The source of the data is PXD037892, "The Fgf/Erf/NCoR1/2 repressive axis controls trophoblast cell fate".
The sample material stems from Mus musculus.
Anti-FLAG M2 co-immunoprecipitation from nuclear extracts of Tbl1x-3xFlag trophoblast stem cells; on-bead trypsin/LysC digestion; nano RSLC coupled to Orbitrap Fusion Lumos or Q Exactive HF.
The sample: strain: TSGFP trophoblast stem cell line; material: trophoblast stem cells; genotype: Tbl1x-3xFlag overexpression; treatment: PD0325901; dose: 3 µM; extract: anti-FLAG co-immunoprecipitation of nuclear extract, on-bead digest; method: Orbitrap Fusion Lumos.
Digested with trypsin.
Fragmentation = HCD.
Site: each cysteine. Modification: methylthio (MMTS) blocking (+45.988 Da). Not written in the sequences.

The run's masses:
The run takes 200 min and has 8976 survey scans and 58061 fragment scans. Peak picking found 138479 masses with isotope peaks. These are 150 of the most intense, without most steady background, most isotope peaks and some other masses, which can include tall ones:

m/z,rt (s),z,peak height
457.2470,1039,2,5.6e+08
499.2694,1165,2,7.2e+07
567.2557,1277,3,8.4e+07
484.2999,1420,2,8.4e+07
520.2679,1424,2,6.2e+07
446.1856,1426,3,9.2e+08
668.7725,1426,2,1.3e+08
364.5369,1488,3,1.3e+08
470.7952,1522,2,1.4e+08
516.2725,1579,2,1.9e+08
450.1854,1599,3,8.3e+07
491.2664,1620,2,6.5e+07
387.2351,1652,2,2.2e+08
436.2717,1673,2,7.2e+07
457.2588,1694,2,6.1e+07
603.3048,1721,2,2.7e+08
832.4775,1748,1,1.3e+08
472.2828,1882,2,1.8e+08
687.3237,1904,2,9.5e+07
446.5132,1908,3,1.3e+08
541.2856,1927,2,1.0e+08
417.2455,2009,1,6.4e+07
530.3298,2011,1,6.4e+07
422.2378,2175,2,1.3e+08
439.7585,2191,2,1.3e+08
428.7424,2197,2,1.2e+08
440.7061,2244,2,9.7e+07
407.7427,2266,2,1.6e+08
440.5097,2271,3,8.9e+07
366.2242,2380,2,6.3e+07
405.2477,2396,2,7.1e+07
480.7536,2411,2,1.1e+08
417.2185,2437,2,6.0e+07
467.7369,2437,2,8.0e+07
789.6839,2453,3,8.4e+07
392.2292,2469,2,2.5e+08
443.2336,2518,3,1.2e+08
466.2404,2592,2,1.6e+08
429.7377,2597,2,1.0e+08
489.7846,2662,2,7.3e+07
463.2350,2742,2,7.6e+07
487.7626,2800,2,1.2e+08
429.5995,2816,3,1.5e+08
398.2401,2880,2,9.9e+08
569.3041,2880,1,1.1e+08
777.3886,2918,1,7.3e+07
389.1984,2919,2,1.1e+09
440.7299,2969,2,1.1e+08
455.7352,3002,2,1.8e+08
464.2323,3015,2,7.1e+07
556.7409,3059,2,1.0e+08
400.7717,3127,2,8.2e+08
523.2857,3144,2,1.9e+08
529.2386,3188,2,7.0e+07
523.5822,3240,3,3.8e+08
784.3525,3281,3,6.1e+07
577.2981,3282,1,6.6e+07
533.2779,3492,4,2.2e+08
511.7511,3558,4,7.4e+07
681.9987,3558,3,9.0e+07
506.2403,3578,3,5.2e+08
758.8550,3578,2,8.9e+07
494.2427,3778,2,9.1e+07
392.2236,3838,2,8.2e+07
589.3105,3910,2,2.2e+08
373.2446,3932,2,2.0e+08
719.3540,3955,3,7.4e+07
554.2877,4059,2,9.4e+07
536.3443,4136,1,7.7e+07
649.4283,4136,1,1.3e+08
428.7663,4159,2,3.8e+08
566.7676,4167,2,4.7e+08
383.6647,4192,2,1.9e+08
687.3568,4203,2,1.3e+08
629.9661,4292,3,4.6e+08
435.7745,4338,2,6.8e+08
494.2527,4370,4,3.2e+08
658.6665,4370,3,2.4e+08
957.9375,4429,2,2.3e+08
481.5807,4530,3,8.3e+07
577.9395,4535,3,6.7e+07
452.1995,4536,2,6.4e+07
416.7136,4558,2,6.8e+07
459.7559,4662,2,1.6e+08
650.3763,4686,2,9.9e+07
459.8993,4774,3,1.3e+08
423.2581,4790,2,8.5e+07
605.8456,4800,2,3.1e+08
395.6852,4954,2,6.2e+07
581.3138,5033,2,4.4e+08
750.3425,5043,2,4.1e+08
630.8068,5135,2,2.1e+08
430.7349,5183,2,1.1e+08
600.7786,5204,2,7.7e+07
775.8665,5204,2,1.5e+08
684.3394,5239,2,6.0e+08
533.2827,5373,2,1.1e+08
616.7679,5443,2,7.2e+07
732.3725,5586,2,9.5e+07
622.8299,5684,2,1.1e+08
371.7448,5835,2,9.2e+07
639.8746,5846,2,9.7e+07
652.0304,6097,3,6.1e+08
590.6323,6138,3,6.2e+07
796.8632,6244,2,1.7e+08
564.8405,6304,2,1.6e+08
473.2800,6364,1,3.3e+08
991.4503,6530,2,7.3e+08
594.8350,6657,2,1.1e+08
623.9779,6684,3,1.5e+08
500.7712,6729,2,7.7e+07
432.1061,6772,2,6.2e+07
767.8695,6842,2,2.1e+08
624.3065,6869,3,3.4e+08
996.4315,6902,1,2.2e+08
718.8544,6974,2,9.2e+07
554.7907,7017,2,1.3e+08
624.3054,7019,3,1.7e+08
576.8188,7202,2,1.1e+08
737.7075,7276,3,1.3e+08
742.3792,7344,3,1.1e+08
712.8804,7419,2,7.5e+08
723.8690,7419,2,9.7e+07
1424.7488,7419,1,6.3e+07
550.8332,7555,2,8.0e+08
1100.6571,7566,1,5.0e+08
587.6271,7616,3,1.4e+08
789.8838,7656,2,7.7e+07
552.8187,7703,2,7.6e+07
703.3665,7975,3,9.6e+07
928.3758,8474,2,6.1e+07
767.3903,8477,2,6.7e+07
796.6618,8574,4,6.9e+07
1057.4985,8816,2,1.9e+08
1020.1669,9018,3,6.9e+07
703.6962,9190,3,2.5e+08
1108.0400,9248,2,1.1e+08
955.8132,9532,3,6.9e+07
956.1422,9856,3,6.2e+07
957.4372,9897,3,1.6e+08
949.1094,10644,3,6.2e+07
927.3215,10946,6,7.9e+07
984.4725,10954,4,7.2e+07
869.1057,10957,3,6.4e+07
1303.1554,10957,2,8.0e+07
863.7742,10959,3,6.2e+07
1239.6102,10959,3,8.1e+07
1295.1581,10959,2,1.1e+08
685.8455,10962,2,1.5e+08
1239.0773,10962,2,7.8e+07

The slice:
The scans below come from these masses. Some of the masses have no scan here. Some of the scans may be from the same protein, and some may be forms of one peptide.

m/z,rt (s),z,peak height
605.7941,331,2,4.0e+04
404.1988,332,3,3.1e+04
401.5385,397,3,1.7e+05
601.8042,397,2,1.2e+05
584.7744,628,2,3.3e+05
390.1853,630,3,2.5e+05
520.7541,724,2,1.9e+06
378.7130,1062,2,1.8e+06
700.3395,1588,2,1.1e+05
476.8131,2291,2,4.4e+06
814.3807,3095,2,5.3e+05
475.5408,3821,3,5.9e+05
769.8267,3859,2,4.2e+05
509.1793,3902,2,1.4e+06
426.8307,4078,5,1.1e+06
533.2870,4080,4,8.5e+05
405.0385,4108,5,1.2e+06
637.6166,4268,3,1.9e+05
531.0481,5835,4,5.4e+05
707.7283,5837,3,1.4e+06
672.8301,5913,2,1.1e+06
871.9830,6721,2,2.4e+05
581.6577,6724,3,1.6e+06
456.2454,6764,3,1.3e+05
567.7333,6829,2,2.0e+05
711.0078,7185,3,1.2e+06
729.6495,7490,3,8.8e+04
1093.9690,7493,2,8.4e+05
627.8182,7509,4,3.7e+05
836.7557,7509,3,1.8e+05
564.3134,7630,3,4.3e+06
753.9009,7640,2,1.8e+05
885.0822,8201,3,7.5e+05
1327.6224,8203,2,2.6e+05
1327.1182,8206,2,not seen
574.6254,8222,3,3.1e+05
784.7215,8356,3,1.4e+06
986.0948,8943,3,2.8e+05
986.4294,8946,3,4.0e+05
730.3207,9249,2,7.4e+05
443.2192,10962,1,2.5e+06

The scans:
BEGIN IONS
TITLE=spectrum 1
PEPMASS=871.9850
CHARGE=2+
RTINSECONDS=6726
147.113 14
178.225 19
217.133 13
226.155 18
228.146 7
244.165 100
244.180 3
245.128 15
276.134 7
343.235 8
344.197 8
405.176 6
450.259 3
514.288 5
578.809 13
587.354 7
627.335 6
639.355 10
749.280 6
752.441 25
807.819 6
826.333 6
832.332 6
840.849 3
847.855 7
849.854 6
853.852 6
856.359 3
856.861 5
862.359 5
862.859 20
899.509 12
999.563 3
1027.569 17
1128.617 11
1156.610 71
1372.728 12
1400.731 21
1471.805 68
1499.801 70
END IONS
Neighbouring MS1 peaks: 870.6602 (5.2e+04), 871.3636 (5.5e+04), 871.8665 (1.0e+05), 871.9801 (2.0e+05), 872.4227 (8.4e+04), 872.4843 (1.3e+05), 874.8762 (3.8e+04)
Annotation: y1 = 147.113, y2 = 244.165, y3 = 343.235, y5 = 587.354, b2 = 228.146, b6 = 639.355, b7 = 752.441, b8 = 899.509, b8^2 = 450.259, b9 = 1027.569, b9^2 = 514.288, b10 = 1156.610, b10^2 = 578.809, b11^2 = 627.335, b12 = 1400.731, b13 = 1499.801, y2-18 = 226.155, a10 = 1128.617, a12 = 1372.728, a13 = 1471.805, internal PF-28 = 217.133, internal PF = 245.128, internal FQ = 276.134, internal PFV = 344.197, internal FQE = 405.176
Ranked matches:
1. ARPNTVIFQEPFVPK (0.99)
Protein: Targeting protein for Xklp2 (Tpx2, A2APB8)

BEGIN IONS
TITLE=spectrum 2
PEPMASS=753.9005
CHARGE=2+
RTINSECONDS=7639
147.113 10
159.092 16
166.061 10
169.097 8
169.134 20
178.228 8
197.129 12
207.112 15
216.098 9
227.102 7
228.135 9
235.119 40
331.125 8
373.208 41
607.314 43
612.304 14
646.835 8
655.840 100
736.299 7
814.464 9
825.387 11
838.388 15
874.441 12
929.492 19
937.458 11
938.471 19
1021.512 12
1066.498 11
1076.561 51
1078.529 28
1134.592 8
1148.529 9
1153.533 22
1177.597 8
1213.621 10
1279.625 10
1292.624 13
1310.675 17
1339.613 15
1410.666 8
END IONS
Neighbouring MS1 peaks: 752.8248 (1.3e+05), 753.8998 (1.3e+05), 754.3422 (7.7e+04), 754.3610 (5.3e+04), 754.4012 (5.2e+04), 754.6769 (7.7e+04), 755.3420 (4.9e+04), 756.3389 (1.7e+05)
Annotation: y1 = 147.113, y3 = 373.208, y7 = 814.464, y8 = 929.492, y9 = 1076.561, y10 = 1213.621, y10^2 = 607.314, y11 = 1310.675, y11^2 = 655.840, b2 = 197.129, b9 = 1021.512, b10 = 1134.592, y11-18^2 = 646.835, a2 = 169.134, internal PE = 227.102, internal IN = 228.135, internal PH = 235.119
Ranked matches:
1. PVPHFDTINLPEK (0.99)
Protein: Targeting protein for Xklp2 (Tpx2, A2APB8)

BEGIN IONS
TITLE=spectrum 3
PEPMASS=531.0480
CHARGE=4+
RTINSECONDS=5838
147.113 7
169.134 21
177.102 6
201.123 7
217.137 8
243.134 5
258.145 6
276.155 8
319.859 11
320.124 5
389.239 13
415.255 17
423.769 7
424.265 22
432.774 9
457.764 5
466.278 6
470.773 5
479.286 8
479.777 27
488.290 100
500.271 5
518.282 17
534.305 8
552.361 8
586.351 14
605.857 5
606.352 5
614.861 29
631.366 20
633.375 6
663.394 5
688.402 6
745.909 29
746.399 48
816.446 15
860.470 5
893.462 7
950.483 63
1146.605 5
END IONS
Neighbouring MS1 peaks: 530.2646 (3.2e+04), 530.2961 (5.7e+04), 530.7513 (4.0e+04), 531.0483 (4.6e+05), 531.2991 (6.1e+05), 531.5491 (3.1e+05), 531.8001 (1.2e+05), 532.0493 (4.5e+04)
Annotation: y1 = 147.113, y2 = 276.155, y3 = 389.239, y4 = 518.282, y5 = 631.366, y6 = 746.399, y7 = 893.462, y8 = 950.483, y10 = 1146.605, b4 = 424.265, b5 = 552.361, b9^2 = 488.290, b11^2 = 586.351, b12^2 = 614.861, b13^2 = 688.402, b14^2 = 745.909, y2-18 = 258.145, y4-18 = 500.271, b8-18^2 = 415.255, b9-18^2 = 479.286, b9-17^2 = 479.777, b12-18^2 = 605.857, b12-17^2 = 606.352, internal LE = 243.134, internal GFD = 320.124
Ranked matches:
1. RAPVKPPTQPVGFDLEIEK (0.99)
Protein: Targeting protein for Xklp2 (Tpx2, A2APB8)

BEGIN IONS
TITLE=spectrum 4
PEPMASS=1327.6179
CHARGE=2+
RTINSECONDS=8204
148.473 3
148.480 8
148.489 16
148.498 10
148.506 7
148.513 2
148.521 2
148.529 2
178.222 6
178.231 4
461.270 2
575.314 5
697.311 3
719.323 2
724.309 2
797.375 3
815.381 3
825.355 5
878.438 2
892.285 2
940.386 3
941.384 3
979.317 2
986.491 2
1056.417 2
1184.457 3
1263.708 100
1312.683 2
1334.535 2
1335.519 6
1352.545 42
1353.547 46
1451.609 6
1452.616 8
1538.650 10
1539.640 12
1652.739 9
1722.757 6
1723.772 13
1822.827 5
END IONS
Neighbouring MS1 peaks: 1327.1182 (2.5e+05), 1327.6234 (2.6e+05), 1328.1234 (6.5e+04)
Annotation: y4 = 461.270, y5 = 575.314, y6 = 724.309, y7 = 825.355, y8 = 940.386, y10 = 1184.457, y12 = 1352.545, y13 = 1451.609, y14 = 1538.650, y16 = 1722.757, b7 = 719.323, y12-18 = 1334.535, y12-17 = 1335.519, b8-17 = 815.381, y8 M+1 = 941.384, y12 M+1 = 1353.547, y13 M+1 = 1452.616, y16 M+1 = 1723.772
Ranked matches:
1. VSTTENSLVALSVPAEDDTCNSQVK with an M+1 precursor (0.85)
Protein: LIM domain and actin-binding protein 1 (Lima1, Q9ERG0)

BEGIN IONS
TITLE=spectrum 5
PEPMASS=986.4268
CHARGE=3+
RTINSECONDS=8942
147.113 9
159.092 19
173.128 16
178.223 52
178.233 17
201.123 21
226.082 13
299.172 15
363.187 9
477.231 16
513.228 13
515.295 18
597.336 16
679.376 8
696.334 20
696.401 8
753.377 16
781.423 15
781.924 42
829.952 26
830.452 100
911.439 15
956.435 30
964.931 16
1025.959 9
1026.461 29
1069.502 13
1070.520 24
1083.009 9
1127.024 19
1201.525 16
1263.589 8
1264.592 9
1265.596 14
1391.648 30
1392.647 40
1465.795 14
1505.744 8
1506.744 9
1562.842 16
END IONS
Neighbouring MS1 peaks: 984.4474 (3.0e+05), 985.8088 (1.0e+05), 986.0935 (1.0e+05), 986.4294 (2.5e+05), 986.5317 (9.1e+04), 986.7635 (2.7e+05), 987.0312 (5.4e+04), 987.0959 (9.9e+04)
Annotation: nothing assigned
Ranked matches: unidentified

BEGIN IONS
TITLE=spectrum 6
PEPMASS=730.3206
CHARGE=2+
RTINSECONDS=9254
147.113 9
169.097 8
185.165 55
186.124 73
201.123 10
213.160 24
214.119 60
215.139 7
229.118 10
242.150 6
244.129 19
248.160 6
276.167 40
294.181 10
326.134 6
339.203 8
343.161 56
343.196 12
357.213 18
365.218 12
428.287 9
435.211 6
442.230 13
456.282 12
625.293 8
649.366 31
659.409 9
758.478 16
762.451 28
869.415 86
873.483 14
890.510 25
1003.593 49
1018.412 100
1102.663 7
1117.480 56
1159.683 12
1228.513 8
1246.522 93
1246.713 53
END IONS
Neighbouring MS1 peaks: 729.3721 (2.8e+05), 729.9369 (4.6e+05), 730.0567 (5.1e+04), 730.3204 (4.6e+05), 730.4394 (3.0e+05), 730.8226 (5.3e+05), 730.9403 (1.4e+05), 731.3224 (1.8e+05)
Annotation: y2 = 276.167, y5 = 625.293, y7 = 869.415, y7^2 = 435.211, y8 = 1018.412, y9 = 1117.480, y10 = 1246.522, b2 = 214.119, b3 = 343.161, b4 = 442.230, y10-18 = 1228.513, b3-17 = 326.134, a2 = 186.124, internal VE-28 = 201.123, internal VE = 229.118
Ranked matches:
1. NVEVCPFSFDTR (0.99)
Protein: Targeting protein for Xklp2 (Tpx2, A2APB8)
Likely also present: VISGVLQLGNIAFK (2+), giving y1 = 147.113, b2 = 213.160, y2 = 294.181, b4 = 357.213, y3 = 365.218, b5 = 456.282, y6 = 649.366, y7 = 762.451, y8 = 890.510, y9 = 1003.593, y10 = 1102.663, y11 = 1159.683, y12 = 1246.713

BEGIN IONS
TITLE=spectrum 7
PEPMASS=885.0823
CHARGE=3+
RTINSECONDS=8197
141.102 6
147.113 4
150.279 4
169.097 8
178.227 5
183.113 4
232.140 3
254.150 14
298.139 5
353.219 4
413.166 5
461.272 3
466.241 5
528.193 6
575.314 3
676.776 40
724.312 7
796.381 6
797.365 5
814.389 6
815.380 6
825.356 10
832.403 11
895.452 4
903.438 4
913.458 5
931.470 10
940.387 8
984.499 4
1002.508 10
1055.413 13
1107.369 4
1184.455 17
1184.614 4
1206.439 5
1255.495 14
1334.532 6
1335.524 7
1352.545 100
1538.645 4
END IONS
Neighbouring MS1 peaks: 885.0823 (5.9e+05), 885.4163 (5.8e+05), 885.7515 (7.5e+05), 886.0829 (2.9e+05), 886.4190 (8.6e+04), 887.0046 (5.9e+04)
Annotation: y1 = 147.113, y4 = 461.272, y5 = 575.314, y6 = 724.312, y7 = 825.356, y8 = 940.387, y9 = 1055.413, y10 = 1184.455, y11 = 1255.495, y12 = 1352.545, y12^2 = 676.776, y14 = 1538.645, b8 = 832.403, b9 = 931.470, b10 = 1002.508, y12-18 = 1334.532, y12-17 = 1335.524, b2-18 = 169.097, b8-18 = 814.389, b8-17 = 815.380, b9-18 = 913.458, b10-18 = 984.499, b12-18 = 1184.614, internal PAE = 298.139, internal PAED = 413.166, internal PAEDD = 528.193
Ranked matches:
1. VSTTENSLVALSVPAEDDTCNSQVK (0.99)
Protein: LIM domain and actin-binding protein 1 (Lima1, Q9ERG0)

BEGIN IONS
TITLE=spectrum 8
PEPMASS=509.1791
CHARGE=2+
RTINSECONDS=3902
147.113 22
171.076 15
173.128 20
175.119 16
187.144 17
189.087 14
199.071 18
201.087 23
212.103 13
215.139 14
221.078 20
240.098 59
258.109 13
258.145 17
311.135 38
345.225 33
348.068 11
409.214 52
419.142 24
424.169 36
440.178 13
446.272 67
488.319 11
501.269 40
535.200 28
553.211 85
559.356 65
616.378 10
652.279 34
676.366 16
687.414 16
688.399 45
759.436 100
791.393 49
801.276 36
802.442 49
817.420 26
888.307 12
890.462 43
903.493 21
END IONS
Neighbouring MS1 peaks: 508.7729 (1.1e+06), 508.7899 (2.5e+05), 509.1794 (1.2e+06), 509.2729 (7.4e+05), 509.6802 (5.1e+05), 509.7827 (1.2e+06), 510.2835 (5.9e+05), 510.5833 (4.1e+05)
Annotation: y1 = 147.113, y3 = 424.169, y4 = 553.211, y5 = 652.279, y6 = 801.276, y7 = 888.307, y2-17 = 258.145, y4-18 = 535.200, b2-18 = 199.071, b3-18 = 348.068, a2 = 189.087
Ranked matches:
1. ESCVECQK (0.99)
Protein: LIM domain and actin-binding protein 1 (Lima1, Q9ERG0)
Likely also present: EQAELTGLR (2+), giving y1 = 175.119, b2 = 258.109, y3 = 345.225, y4 = 446.272, y5 = 559.356, y6 = 688.399, y7 = 759.436

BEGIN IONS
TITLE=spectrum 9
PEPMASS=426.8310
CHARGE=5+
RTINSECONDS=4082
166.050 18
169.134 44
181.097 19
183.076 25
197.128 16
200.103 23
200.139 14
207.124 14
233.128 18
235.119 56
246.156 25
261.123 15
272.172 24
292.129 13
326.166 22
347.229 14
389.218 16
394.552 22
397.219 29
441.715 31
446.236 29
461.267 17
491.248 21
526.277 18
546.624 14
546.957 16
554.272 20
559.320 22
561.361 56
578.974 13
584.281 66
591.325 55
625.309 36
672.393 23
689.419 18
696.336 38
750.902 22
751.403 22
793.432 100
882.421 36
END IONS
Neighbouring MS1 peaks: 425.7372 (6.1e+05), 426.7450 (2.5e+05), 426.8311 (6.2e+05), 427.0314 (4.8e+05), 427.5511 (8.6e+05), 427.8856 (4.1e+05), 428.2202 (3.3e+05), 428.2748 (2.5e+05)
Annotation: y2 = 246.156, y4 = 446.236, y5 = 559.320, y7 = 793.432, y7^2 = 397.219, y8^2 = 461.267, y10^2 = 591.325, y10^3 = 394.552, y13^2 = 750.902, y14^3 = 546.624, y15^3 = 578.974, b2 = 200.103, b2-17 = 183.076, internal PYK = 389.218, internal YKPH = 526.277, internal PHYGV = 554.272, y14^3 M+1 = 546.957, y13^2 M+1 = 751.403
Ranked matches:
1. AQPVPHYGVPYKPHIAEAR (0.99)
Protein: Targeting protein for Xklp2 (Tpx2, A2APB8)

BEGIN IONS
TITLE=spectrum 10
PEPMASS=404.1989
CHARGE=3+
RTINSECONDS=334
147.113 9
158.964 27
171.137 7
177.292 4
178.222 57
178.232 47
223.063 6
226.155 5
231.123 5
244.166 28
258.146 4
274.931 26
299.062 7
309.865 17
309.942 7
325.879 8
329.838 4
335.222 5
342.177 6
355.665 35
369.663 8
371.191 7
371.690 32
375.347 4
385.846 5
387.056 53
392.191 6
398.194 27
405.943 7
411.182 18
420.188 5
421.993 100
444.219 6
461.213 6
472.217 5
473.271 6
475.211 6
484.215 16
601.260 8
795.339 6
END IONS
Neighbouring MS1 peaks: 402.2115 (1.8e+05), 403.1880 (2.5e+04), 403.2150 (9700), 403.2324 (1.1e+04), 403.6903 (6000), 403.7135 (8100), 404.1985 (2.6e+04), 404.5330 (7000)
Annotation: y1 = 147.113, y2 = 244.166, y4 = 473.271, y8^3 = 342.177, b4 = 472.217, b5 = 601.260, b6^2 = 369.663, b7^2 = 420.188, b8^2 = 484.215, y2-18 = 226.155, b7-18^2 = 411.182, b8-18^2 = 475.211, a4 = 444.219, precursor-18^3 = 398.194
Ranked matches:
1. ADREEHTQPK (0.99)
Protein: LIM domain and actin-binding protein 1 (Lima1, Q9ERG0)

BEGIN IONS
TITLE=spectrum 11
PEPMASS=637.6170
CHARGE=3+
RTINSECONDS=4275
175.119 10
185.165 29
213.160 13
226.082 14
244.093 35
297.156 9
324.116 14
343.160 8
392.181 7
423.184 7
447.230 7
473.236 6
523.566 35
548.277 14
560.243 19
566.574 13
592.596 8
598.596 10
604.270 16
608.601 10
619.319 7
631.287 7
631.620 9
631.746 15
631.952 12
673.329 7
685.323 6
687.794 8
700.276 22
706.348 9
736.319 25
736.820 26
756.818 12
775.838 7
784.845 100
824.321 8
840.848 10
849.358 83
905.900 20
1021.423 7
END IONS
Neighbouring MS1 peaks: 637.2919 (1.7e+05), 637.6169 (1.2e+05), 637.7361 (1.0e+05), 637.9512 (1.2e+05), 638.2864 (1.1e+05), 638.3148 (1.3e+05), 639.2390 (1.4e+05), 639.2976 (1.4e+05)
Annotation: y6 = 685.323, y13^2 = 687.794, y14^2 = 736.319, y15^2 = 784.845, y15^3 = 523.566, b2 = 244.093, b3 = 343.160, y15-18^2 = 775.838, b2-18 = 226.082, b4-17 = 423.184, b7-18 = 673.329, precursor-18^3 = 631.620, precursor-18^3 M+1 = 631.952, y14^2 M+1 = 736.820
Ranked matches:
1. ENVPPGPEACSVHQEGSK (0.90)
Protein: LIM domain and actin-binding protein 1 (Lima1, Q9ERG0)

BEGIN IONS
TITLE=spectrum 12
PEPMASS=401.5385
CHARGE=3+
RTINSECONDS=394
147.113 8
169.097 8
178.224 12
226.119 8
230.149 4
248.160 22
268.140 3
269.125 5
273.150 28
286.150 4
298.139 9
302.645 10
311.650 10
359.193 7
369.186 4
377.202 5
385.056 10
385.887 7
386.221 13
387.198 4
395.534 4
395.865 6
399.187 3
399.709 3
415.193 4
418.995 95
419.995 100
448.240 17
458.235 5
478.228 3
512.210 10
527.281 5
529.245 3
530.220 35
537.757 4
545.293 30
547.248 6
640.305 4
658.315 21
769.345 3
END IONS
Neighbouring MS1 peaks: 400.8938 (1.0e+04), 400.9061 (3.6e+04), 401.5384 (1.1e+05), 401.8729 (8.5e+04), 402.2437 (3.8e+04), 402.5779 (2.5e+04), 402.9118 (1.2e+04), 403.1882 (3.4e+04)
Annotation: y1 = 147.113, y2 = 248.160, y3 = 377.202, y4 = 448.240, y5 = 545.293, y5^2 = 273.150, b2 = 286.150, b3 = 415.193, b4 = 530.220, b5 = 658.315, b8^2 = 478.228, y2-18 = 230.149, y3-18 = 359.193, y5-18 = 527.281, b2-18 = 268.140, b2-17 = 269.125, b4-18 = 512.210, b5-18 = 640.305, b6-18^2 = 369.186, a3 = 387.198, precursor-18^3 = 395.534, precursor-17^3 = 395.865, internal PA = 169.097, internal PAE = 298.139, internal PAET = 399.187
Ranked matches:
1. EREDKPAETK (0.99)
Protein: LIM domain and actin-binding protein 1 (Lima1, Q9ERG0)

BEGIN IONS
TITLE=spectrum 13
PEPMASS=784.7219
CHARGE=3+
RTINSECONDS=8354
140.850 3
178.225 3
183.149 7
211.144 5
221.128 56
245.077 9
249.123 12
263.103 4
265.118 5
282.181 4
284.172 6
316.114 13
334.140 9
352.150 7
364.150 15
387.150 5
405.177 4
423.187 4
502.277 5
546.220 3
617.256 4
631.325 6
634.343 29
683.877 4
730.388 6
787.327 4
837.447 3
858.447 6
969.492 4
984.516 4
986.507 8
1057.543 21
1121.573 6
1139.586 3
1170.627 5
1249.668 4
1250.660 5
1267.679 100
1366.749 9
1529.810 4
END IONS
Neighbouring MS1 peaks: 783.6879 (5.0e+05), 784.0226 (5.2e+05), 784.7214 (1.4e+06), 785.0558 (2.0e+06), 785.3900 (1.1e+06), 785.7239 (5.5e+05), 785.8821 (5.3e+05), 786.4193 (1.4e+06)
Annotation: y2 = 284.172, y4 = 502.277, y5 = 631.325, y6 = 730.388, y7 = 858.447, y8 = 986.507, y9 = 1057.543, y10 = 1170.627, y11 = 1267.679, y11^2 = 634.343, y12 = 1366.749, y12^2 = 683.877, y13 = 1529.810, b2 = 249.123, b3 = 364.150, y11-18 = 1249.668, y11-17 = 1250.660, b5-18 = 546.220, b6-18 = 617.256, a2 = 221.128, internal PI-28 = 183.149, internal PI = 211.144, internal DE = 245.077, internal FD = 263.103, internal TY = 265.118, internal PIA = 282.181, internal DEA = 316.114, internal STY-18 = 334.140, internal STY = 352.150, internal DEAA = 387.150, internal ASTY = 423.187
Ranked matches:
1. TFDEAASTYVPIAQQVEAFHK (0.99)
Protein: Targeting protein for Xklp2 (Tpx2, A2APB8)

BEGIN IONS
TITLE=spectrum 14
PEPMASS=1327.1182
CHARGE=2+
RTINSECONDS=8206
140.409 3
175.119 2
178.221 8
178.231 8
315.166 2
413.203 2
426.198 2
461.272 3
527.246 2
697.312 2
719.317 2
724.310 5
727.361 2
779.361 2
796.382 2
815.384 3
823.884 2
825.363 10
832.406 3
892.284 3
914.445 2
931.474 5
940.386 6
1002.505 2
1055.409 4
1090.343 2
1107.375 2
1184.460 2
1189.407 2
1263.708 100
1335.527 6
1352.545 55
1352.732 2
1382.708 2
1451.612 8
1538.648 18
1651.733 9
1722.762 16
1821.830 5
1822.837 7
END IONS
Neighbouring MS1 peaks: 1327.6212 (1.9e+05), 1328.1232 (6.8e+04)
Same neutral mass as scan 7, at another charge and at about the same time. Recurring here: scan 7's y4, y6, y7, y8, y9, y10, y12 and y14.
Annotation: y4 = 461.272, y6 = 724.310, y7 = 825.363, y8 = 940.386, y9 = 1055.409, y10 = 1184.460, y12 = 1352.545, y13 = 1451.612, y14 = 1538.648, y15 = 1651.733, y16 = 1722.762, y17 = 1821.830, b7 = 719.317, b8 = 832.406, b9 = 931.474, b10 = 1002.505, y12-17 = 1335.527, b8-17 = 815.384, b9-17 = 914.445, internal NSL = 315.166, y17 M+1 = 1822.837
Ranked matches:
1. VSTTENSLVALSVPAEDDTCNSQVK (0.99)
Protein: LIM domain and actin-binding protein 1 (Lima1, Q9ERG0)

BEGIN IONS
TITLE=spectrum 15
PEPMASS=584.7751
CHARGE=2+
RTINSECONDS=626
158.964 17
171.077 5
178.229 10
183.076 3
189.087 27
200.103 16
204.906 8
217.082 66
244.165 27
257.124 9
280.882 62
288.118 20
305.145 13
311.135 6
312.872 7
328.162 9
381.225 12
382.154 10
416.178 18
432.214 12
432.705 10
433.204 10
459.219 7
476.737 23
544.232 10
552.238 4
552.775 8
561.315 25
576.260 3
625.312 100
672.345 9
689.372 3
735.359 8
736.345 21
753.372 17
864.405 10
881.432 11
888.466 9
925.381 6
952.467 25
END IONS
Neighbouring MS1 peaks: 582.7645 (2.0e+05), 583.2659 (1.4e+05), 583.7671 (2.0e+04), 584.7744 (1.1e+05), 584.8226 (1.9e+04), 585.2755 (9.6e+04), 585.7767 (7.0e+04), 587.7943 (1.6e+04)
Annotation: y2 = 244.165, y3 = 381.225, y5 = 625.312, y6 = 753.372, y7 = 881.432, y8 = 952.467, y8^2 = 476.737, b2 = 217.082, b3 = 288.118, b4 = 416.178, b5 = 544.232, b8 = 925.381, y5-64 = 561.315, y6-64 = 689.372, y6-17 = 736.345, y7-17 = 864.405, y7-17^2 = 432.705, y8-64 = 888.466, a2 = 189.087, precursor-64^2 = 552.775, precursor-17^2 = 576.260, internal AQ = 200.103, internal QQ = 257.124, internal AQQ = 328.162, internal PM[+15.9949]H = 382.154, y7-17^2 M+1 = 433.204
Ranked matches:
1. SEAQQPM[+15.9949]HPK (0.95)
2. SEAQQP[+15.9949]MHPK (0.05)
Same sequence; the site is what is uncertain.
Protein: LIM domain and actin-binding protein 1 (Lima1, Q9ERG0)

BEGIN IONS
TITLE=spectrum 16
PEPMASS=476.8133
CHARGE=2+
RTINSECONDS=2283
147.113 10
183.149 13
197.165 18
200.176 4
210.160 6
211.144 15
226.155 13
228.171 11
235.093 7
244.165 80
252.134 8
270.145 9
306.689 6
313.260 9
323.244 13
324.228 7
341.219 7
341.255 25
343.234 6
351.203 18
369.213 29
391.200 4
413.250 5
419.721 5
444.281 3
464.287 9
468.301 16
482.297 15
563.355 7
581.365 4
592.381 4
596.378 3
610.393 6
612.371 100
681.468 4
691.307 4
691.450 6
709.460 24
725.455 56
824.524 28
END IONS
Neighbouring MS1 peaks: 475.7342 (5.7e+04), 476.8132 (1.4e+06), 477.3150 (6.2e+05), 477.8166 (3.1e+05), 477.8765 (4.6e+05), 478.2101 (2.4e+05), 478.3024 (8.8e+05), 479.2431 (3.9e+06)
Annotation: y1 = 147.113, y2 = 244.165, y3 = 343.234, y4 = 444.281, y6 = 612.371, y6^2 = 306.689, y7 = 725.455, y8 = 824.524, b2 = 228.171, b3 = 341.255, b6 = 610.393, b7 = 709.460, y2-18 = 226.155, b2-18 = 210.160, b2-17 = 211.144, b3-18 = 323.244, b3-17 = 324.228, b6-18 = 592.381, b7-18 = 691.450, a2 = 200.176, a3 = 313.260, a7 = 681.468, precursor-17^2 = 468.301, internal PAT-18 = 252.134, internal PAT = 270.145, internal PATV = 369.213
Ranked matches:
1. KVIPATVPK (0.99)
Protein: Targeting protein for Xklp2 (Tpx2, A2APB8)

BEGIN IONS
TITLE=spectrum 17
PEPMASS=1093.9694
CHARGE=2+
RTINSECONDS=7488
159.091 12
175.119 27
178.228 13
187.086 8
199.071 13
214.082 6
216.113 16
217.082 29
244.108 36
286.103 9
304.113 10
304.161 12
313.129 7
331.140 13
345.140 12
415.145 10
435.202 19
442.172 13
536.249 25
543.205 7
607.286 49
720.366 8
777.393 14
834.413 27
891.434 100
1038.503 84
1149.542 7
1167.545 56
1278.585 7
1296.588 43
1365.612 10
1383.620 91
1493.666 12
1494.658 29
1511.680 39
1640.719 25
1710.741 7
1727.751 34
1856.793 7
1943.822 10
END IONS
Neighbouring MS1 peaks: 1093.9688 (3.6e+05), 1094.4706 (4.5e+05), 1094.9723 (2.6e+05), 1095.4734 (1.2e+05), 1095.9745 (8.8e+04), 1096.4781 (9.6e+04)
Annotation: y1 = 175.119, y2 = 304.161, y3 = 435.202, y4 = 536.249, y5 = 607.286, y6 = 720.366, y7 = 777.393, y8 = 834.413, y9 = 891.434, y10 = 1038.503, y11 = 1167.545, y12 = 1296.588, y13 = 1383.620, y14 = 1511.680, y15 = 1640.719, y16 = 1727.751, y17 = 1856.793, y18 = 1943.822, b2 = 244.108, b3 = 331.140, y11-18 = 1149.542, y12-18 = 1278.585, y13-18 = 1365.612, y14-18 = 1493.666, y14-17 = 1494.658, y16-17 = 1710.741, b3-18 = 313.129, b4-18 = 442.172, a2 = 216.113, internal SE-18 = 199.071, internal SE = 217.082, internal SES-18 = 286.103, internal SES = 304.113, internal SEQ = 345.140, imm(W) = 159.091
Ranked matches:
1. GWSESEQSEEFGGGIATMER (0.99)
Protein: LIM domain and actin-binding protein 1 (Lima1, Q9ERG0)

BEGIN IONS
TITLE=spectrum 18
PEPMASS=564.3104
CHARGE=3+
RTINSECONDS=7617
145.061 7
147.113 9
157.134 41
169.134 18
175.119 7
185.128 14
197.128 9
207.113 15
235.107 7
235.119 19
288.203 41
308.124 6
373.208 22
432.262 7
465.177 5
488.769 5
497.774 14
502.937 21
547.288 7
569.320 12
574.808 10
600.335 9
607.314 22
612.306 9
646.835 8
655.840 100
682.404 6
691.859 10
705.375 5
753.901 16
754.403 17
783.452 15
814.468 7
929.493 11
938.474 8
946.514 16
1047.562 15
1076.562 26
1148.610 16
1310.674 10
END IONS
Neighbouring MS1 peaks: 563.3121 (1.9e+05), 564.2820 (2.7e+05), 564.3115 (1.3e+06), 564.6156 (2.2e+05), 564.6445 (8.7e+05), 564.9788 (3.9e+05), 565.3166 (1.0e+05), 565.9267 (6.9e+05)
Compared with scan 2, the neutral mass is about 184.12 Da heavier. Recurring here: that scan's y1, y3, y7, y8, y9, y10^2, y11 and y11^2.
Annotation: y1 = 147.113, y3 = 373.208, y5 = 600.335, y7 = 814.468, y8 = 929.493, y9 = 1076.562, y10^2 = 607.314, y11 = 1310.674, y11^2 = 655.840, y12^2 = 705.375, y13^2 = 753.901, y13^3 = 502.937, b2 = 185.128, y11-18^2 = 646.835, a2 = 157.134, internal PV-28 = 169.134, internal PV = 197.128, internal PH = 235.119, y13^2 M+1 = 754.403
Ranked matches:
1. ALPVPHFDTINLPEK (0.99)
Protein: Targeting protein for Xklp2 (Tpx2, A2APB8)

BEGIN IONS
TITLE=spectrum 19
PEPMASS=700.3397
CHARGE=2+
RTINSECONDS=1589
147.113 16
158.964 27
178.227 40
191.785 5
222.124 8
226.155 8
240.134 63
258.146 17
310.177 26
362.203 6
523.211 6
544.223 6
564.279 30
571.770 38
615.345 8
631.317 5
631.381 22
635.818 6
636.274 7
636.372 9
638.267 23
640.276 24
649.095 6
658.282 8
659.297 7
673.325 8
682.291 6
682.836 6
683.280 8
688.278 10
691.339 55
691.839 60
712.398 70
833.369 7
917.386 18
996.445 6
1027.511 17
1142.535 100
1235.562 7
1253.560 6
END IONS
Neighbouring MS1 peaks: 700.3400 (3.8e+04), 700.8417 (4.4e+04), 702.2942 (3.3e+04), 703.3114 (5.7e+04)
Annotation: y1 = 147.113, y3 = 362.203, y6 = 615.345, y7 = 712.398, y10 = 1027.511, y11 = 1142.535, y11^2 = 571.770, y12^2 = 635.818, b2 = 258.146, b6 = 688.278, b12 = 1253.560, b2-18 = 240.134, b12-18 = 1235.562, precursor-18^2 = 691.339, precursor-18^2 M+1 = 691.839
Ranked matches:
1. EKDGEEPPGVSQK (0.95)
Protein: U3 small nucleolar RNA-associated protein 25 homolog (Utp25, Q8BTT6)

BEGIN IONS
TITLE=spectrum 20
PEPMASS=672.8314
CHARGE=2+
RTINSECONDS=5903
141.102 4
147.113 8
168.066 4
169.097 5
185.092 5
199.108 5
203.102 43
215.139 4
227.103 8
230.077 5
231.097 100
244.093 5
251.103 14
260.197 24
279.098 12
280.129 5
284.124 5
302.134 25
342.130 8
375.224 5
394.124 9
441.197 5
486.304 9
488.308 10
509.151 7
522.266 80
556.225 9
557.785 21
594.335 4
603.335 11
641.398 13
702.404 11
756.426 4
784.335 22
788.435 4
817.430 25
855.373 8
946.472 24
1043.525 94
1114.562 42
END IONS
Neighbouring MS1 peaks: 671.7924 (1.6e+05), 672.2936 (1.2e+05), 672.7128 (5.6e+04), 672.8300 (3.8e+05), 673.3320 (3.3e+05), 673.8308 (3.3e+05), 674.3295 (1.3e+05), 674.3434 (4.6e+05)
Annotation: y1 = 147.113, y2 = 260.197, y3 = 375.224, y4 = 488.308, y5 = 603.335, y6 = 702.404, y7 = 817.430, y8 = 946.472, y9 = 1043.525, y9^2 = 522.266, y10 = 1114.562, y10^2 = 557.785, b2 = 231.097, b3 = 302.134, b3-18 = 284.124, a2 = 203.102, internal AP-28 = 141.102, internal AP = 169.097, internal PE-28 = 199.108, internal PE = 227.103, internal PED = 342.130, internal PEDV = 441.197, internal PEDVD = 556.225
Ranked matches:
1. TEAPEDVDLDLK (0.99)
Protein: LIM domain and actin-binding protein 1 (Lima1, Q9ERG0)

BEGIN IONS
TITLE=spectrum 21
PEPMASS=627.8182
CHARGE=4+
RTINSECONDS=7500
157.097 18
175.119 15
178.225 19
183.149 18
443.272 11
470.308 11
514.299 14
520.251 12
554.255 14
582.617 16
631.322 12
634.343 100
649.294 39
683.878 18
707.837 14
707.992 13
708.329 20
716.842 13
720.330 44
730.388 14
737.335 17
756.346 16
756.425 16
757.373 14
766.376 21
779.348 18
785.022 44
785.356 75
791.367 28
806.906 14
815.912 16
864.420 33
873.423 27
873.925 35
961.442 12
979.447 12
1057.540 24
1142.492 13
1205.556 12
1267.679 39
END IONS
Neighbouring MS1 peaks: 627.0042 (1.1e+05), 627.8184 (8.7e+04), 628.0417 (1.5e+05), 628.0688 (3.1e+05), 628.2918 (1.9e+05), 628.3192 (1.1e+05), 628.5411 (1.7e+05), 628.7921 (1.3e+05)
Compared with scan 13, this peptide measures about 156.10 Da heavier. Shared peaks include that scan's y5, y6, y9, y11, y11^2 and y12^2. Moved by the same mass: scan 13's b3 to 520.251 (b4 here).
Annotation: y5 = 631.322, y6 = 730.388, y9 = 1057.540, y11 = 1267.679, y11^2 = 634.343, y12^2 = 683.878, b4 = 520.251, b5 = 649.294, b6 = 720.330, b7 = 791.367, b9 = 979.447, b9-18 = 961.442
Ranked matches:
1. RTFDEAASTYVPIAQQVEAFHK (0.90)
Protein: Targeting protein for Xklp2 (Tpx2, A2APB8)

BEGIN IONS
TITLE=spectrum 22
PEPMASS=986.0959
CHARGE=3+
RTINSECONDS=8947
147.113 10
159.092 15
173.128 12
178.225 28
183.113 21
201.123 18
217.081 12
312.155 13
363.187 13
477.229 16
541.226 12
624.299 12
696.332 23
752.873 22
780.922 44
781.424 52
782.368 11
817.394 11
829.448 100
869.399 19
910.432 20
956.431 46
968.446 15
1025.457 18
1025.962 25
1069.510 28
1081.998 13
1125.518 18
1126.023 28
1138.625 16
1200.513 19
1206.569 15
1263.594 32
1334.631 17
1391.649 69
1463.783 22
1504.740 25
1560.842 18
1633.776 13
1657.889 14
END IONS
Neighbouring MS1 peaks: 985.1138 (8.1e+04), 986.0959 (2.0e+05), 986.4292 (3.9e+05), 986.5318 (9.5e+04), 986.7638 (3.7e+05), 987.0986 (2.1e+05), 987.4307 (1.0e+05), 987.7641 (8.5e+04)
Annotation: y1 = 147.113, y3 = 363.187, y4 = 477.229, y5 = 624.299, y7 = 782.368, y8 = 869.399, y9 = 956.431, y10 = 1069.510, y11 = 1206.569, y12 = 1263.594, y13 = 1334.631, y14 = 1391.649, y14^2 = 696.332, y15 = 1504.740, y15^2 = 752.873, y16 = 1633.776, y16^2 = 817.394, y17^2 = 910.432, y19^2 = 1025.457, y20^2 = 1081.998, y21^2 = 1125.518, b2 = 201.123, b2-18 = 183.113, b3-18 = 312.155, b5-17 = 541.226, a2 = 173.128, internal SE = 217.081, imm(W) = 159.092, y19^2 M+1 = 1025.962, y21^2 M+1 = 1126.023
Ranked matches:
1. LSENNCSLDDWEIGAGHLSSSAFNSEK (0.99)
Protein: LIM domain and actin-binding protein 1 (Lima1, Q9ERG0)

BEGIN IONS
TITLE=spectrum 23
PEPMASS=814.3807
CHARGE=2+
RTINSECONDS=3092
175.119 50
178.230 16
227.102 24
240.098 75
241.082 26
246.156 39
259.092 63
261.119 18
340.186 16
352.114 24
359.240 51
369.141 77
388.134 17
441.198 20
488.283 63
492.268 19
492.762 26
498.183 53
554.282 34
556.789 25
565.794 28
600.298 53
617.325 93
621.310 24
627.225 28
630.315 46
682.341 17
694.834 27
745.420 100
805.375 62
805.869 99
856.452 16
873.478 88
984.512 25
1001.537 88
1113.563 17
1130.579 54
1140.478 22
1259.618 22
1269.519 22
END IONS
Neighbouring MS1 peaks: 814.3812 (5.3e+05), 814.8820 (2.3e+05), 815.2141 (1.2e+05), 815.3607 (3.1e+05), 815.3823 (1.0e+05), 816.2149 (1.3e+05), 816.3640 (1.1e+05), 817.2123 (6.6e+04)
Annotation: y1 = 175.119, y2 = 246.156, y3 = 359.240, y4 = 488.283, y5 = 617.325, y6 = 745.420, y7 = 873.478, y8 = 1001.537, y9 = 1130.579, y9^2 = 565.794, y10 = 1259.618, y10^2 = 630.315, y11^2 = 694.834, b2 = 240.098, b3 = 369.141, b4 = 498.183, b5 = 627.225, b9 = 1140.478, b10 = 1269.519, y5-17 = 600.298, y7-17 = 856.452, y8-17 = 984.512, y8-18^2 = 492.268, y8-17^2 = 492.762, y9-18^2 = 556.789, y10-18^2 = 621.310, b3-17 = 352.114, precursor-18^2 = 805.375, precursor-17^2 = 805.869, internal EE-18 = 241.082, internal EE = 259.092, internal EEE = 388.134
Ranked matches:
1. [-17.0265]-QQEEEQQKEELAR (0.99)
Protein: Targeting protein for Xklp2 (Tpx2, A2APB8)

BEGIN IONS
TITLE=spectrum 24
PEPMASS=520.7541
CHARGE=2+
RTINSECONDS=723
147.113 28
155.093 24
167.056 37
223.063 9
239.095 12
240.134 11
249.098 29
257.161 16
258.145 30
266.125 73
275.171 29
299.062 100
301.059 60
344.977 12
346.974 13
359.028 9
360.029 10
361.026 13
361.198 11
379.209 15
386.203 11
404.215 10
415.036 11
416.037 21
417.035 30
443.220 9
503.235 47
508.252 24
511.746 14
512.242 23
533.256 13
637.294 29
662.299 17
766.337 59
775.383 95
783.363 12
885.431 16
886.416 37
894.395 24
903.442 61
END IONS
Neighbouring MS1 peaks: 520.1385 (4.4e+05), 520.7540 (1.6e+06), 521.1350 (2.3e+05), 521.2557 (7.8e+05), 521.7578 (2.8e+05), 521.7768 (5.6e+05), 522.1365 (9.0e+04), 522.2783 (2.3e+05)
Annotation: y1 = 147.113, y2 = 275.171, y3 = 404.215, y4 = 533.256, y5 = 662.299, y6 = 775.383, y7 = 903.442, b2 = 266.125, b3 = 379.209, b4 = 508.252, b5 = 637.294, b6 = 766.337, b7 = 894.395, y2-18 = 257.161, y2-17 = 258.145, y3-18 = 386.203, y7-18 = 885.431, y7-17 = 886.416, y7-18^2 = 443.220, b2-17 = 249.098, b3-18 = 361.198, precursor-18^2 = 511.746, precursor-17^2 = 512.242
Ranked matches:
1. HQLEEEQK (0.99)
Protein: Targeting protein for Xklp2 (Tpx2, A2APB8)

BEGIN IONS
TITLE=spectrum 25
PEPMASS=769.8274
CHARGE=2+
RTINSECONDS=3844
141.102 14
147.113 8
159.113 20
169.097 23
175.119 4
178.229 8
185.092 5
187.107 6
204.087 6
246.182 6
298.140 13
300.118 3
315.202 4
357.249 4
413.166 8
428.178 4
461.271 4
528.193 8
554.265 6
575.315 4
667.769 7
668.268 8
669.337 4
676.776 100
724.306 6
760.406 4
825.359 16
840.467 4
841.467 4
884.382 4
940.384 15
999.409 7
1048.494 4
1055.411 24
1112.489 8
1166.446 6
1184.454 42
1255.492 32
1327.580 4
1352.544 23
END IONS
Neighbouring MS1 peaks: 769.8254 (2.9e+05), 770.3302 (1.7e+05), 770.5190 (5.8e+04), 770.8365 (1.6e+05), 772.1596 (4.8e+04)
Relative to scan 14, the neutral mass is about 1114.58 Da lighter. Shared peaks include that scan's y4, y6, y7, y8, y9, y10 and y12.
Annotation: y1 = 147.113, y2 = 246.182, y4 = 461.271, y5 = 575.315, y6 = 724.306, y7 = 825.359, y8 = 940.384, y9 = 1055.411, y10 = 1184.454, y11 = 1255.492, y12 = 1352.544, y12^2 = 676.776, b2 = 187.107, y10-18 = 1166.446, y12-18^2 = 667.769, y12-17^2 = 668.268, b2-18 = 169.097, a2 = 159.113, internal PAE = 298.140, internal PAED = 413.166, internal PAEDD = 528.193
Ranked matches:
1. SVPAEDDTCNSQVK (0.99)
Protein: LIM domain and actin-binding protein 1 (Lima1, Q9ERG0)

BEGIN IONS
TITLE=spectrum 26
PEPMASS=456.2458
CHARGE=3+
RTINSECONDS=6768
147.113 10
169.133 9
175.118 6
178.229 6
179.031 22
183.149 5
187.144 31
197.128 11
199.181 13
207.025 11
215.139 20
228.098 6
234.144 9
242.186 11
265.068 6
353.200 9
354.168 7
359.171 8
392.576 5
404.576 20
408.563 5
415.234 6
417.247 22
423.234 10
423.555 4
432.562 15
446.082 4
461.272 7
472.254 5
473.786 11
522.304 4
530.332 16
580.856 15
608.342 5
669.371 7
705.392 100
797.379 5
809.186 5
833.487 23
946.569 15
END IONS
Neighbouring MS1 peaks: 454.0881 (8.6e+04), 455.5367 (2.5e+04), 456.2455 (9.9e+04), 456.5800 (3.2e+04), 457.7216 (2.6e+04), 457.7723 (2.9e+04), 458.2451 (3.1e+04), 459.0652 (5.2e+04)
Annotation: y1 = 147.113, y2 = 234.144, y4 = 461.272, y5 = 608.342, y6 = 705.392, y6^2 = 353.200, y7 = 833.487, y7^2 = 417.247, y8 = 946.569, y8^2 = 473.786, y9^2 = 530.332, y10^2 = 580.856, b2 = 207.025, a2 = 179.031, internal TI-28 = 187.144, internal TI-18 = 197.128, internal TI = 215.139, internal IK = 242.186, internal PFN = 359.171, internal PFNL = 472.254
Ranked matches:
1. GCTIIKPFNLSK (0.99)
Protein: Targeting protein for Xklp2 (Tpx2, A2APB8)

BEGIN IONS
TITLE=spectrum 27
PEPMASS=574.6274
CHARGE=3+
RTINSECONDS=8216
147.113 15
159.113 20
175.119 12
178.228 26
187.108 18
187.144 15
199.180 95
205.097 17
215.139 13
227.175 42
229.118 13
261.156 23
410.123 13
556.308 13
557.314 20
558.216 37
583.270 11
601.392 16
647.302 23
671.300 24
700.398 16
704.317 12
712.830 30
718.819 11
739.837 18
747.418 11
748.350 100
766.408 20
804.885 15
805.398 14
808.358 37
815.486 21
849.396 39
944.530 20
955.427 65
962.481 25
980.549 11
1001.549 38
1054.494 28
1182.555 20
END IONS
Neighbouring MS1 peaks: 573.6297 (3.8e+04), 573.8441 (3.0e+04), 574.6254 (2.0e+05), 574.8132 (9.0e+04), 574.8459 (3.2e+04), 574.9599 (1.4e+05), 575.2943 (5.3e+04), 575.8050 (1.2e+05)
Annotation: y1 = 175.119, y4 = 558.216, y5 = 671.300, y6 = 808.358, y7 = 955.427, y8 = 1054.494, y9 = 1182.555, y11^2 = 712.830, y12^2 = 748.350, y13^2 = 804.885, b2 = 227.175, y9-17^2 = 583.270, y10-17^2 = 647.302, y11-17^2 = 704.317, y12-17^2 = 739.837, a2 = 199.180
Ranked matches:
1. LLANQQVFHISCFR (0.99)
Protein: LIM domain and actin-binding protein 1 (Lima1, Q9ERG0)

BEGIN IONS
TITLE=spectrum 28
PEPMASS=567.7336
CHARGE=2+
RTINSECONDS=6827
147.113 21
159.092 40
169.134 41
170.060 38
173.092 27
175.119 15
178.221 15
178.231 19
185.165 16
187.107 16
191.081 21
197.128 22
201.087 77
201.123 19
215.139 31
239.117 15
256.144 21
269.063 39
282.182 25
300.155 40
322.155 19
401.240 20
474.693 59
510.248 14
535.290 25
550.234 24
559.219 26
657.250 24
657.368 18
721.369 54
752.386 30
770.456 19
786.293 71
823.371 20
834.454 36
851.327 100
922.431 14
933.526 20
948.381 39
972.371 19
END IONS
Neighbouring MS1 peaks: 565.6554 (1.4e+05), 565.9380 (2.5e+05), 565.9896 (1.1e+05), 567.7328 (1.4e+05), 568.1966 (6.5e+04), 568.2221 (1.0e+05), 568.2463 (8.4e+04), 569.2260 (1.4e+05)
Annotation: y1 = 147.113, y7 = 851.327, y8 = 948.381, y8^2 = 474.693, a2 = 256.144, precursor-17^2 = 559.219, imm(W) = 159.092
Ranked matches:
1. WPPEDDVCK (0.90)
Protein: LIM domain and actin-binding protein 1 (Lima1, Q9ERG0)
Likely also present: AEVLWLM[+15.9949]GAK (2+), giving b2 = 201.087, b3 = 300.155, y5 = 535.290, y6 = 721.369, y7 = 834.454, y8 = 933.526

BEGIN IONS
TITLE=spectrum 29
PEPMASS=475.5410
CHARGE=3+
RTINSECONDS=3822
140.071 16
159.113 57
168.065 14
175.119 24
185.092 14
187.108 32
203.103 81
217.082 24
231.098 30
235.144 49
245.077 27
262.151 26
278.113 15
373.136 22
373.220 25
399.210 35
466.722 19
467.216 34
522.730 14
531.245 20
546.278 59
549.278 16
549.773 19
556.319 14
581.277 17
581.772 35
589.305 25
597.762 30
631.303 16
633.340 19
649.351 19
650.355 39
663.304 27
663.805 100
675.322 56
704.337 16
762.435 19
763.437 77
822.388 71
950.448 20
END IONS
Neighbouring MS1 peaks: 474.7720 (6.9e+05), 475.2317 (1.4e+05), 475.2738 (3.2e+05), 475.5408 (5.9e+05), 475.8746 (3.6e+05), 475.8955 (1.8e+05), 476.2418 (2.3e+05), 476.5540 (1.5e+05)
Annotation: y1 = 175.119, y2 = 262.151, y3 = 399.210, y4 = 546.278, y5 = 675.322, y6 = 822.388, y7 = 950.448, y9^2 = 597.762, b2 = 231.098, y7-18^2 = 466.722, y7-17^2 = 467.216, y8-18^2 = 531.245, a2 = 203.103, internal DEQ = 373.136
Ranked matches:
1. TEDEQFEFHSR (0.99)
Protein: Targeting protein for Xklp2 (Tpx2, A2APB8)

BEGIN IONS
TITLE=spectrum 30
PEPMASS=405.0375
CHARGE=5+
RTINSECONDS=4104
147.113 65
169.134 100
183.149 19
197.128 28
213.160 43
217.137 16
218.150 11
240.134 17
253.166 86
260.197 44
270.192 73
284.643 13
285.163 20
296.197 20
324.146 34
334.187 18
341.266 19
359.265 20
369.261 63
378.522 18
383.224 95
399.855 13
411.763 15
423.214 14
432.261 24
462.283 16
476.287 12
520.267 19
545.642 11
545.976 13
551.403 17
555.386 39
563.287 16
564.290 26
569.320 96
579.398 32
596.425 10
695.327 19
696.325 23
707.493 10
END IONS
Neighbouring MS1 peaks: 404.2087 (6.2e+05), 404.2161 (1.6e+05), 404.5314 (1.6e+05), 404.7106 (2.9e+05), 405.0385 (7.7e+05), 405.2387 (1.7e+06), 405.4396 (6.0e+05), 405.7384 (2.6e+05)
Annotation: y1 = 147.113, y2 = 260.197, y3 = 359.265, y5 = 555.386, b2 = 270.192, b3 = 369.261, b5 = 579.398, b6 = 707.493, b7^2 = 411.763, b8^2 = 476.287, y8-18^2 = 462.283, b2-17 = 253.166, a3 = 341.266, a5 = 551.403, internal PVV = 296.197
Ranked matches:
1. IRVPIKDEEEEKPVVIK (0.99)
Protein: Targeting protein for Xklp2 (Tpx2, A2APB8)

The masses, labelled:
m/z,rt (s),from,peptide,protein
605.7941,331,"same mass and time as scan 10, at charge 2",ADREEHTQPK,Lima1
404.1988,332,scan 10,ADREEHTQPK,Lima1
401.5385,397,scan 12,EREDKPAETK,Lima1
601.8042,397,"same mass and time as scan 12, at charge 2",EREDKPAETK,Lima1
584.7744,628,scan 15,SEAQQPM[+15.9949]HPK (site uncertain),Lima1
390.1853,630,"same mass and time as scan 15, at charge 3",SEAQQPM[+15.9949]HPK (site uncertain),Lima1
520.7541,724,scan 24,HQLEEEQK,Tpx2
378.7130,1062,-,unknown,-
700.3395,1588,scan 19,EKDGEEPPGVSQK,Utp25
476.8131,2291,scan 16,KVIPATVPK,Tpx2
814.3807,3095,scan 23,[-17.0265]-QQEEEQQKEELAR,Tpx2
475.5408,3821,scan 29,TEDEQFEFHSR,Tpx2
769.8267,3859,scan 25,SVPAEDDTCNSQVK,Lima1
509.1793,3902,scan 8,ESCVECQK,Lima1
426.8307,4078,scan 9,AQPVPHYGVPYKPHIAEAR,Tpx2
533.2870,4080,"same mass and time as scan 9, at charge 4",AQPVPHYGVPYKPHIAEAR,Tpx2
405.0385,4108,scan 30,IRVPIKDEEEEKPVVIK,Tpx2
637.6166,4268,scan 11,ENVPPGPEACSVHQEGSK,Lima1
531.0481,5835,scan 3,RAPVKPPTQPVGFDLEIEK,Tpx2
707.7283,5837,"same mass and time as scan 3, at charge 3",RAPVKPPTQPVGFDLEIEK,Tpx2
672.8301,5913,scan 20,TEAPEDVDLDLK,Lima1
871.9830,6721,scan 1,ARPNTVIFQEPFVPK,Tpx2
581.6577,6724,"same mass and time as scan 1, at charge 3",ARPNTVIFQEPFVPK,Tpx2
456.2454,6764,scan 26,GCTIIKPFNLSK,Tpx2
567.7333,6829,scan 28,WPPEDDVCK,Lima1
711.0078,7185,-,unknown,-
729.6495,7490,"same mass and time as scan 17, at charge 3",GWSESEQSEEFGGGIATMER,Lima1
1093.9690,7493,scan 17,GWSESEQSEEFGGGIATMER,Lima1
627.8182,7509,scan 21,RTFDEAASTYVPIAQQVEAFHK,Tpx2
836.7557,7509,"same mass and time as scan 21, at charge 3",RTFDEAASTYVPIAQQVEAFHK,Tpx2
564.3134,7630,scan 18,ALPVPHFDTINLPEK,Tpx2
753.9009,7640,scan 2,PVPHFDTINLPEK,Tpx2
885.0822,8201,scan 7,VSTTENSLVALSVPAEDDTCNSQVK,Lima1
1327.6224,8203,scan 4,VSTTENSLVALSVPAEDDTCNSQVK with an M+1 precursor,Lima1
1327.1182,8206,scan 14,VSTTENSLVALSVPAEDDTCNSQVK,Lima1
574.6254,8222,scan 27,LLANQQVFHISCFR,Lima1
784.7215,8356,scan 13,TFDEAASTYVPIAQQVEAFHK,Tpx2
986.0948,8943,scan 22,LSENNCSLDDWEIGAGHLSSSAFNSEK,Lima1
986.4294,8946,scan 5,unknown,-
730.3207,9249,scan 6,NVEVCPFSFDTR,Tpx2
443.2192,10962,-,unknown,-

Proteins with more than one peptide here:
- Scans 1, 2, 3, 6, 9, 13, 16, 18, 21, 23, 24, 26, 29 and 30: 14 peptides of Targeting protein for Xklp2 (Tpx2, A2APB8). These scans cover residues 302-313, 317-338, 421-439, 450-460, 477-485, 495-542, 567-581, 609-616, 626-640 and 693-705 of its 745 residues.
- Scans 4, 7, 8, 10, 11, 12, 14, 15, 17, 20, 22, 25, 27 and 28: 12 peptides of LIM domain and actin-binding protein 1 (Lima1, Q9ERG0). These scans cover residues 118-127, 224-250, 305-357, 386-393, 401-414, 515-524, 554-574 and 613-632 of its 753 residues.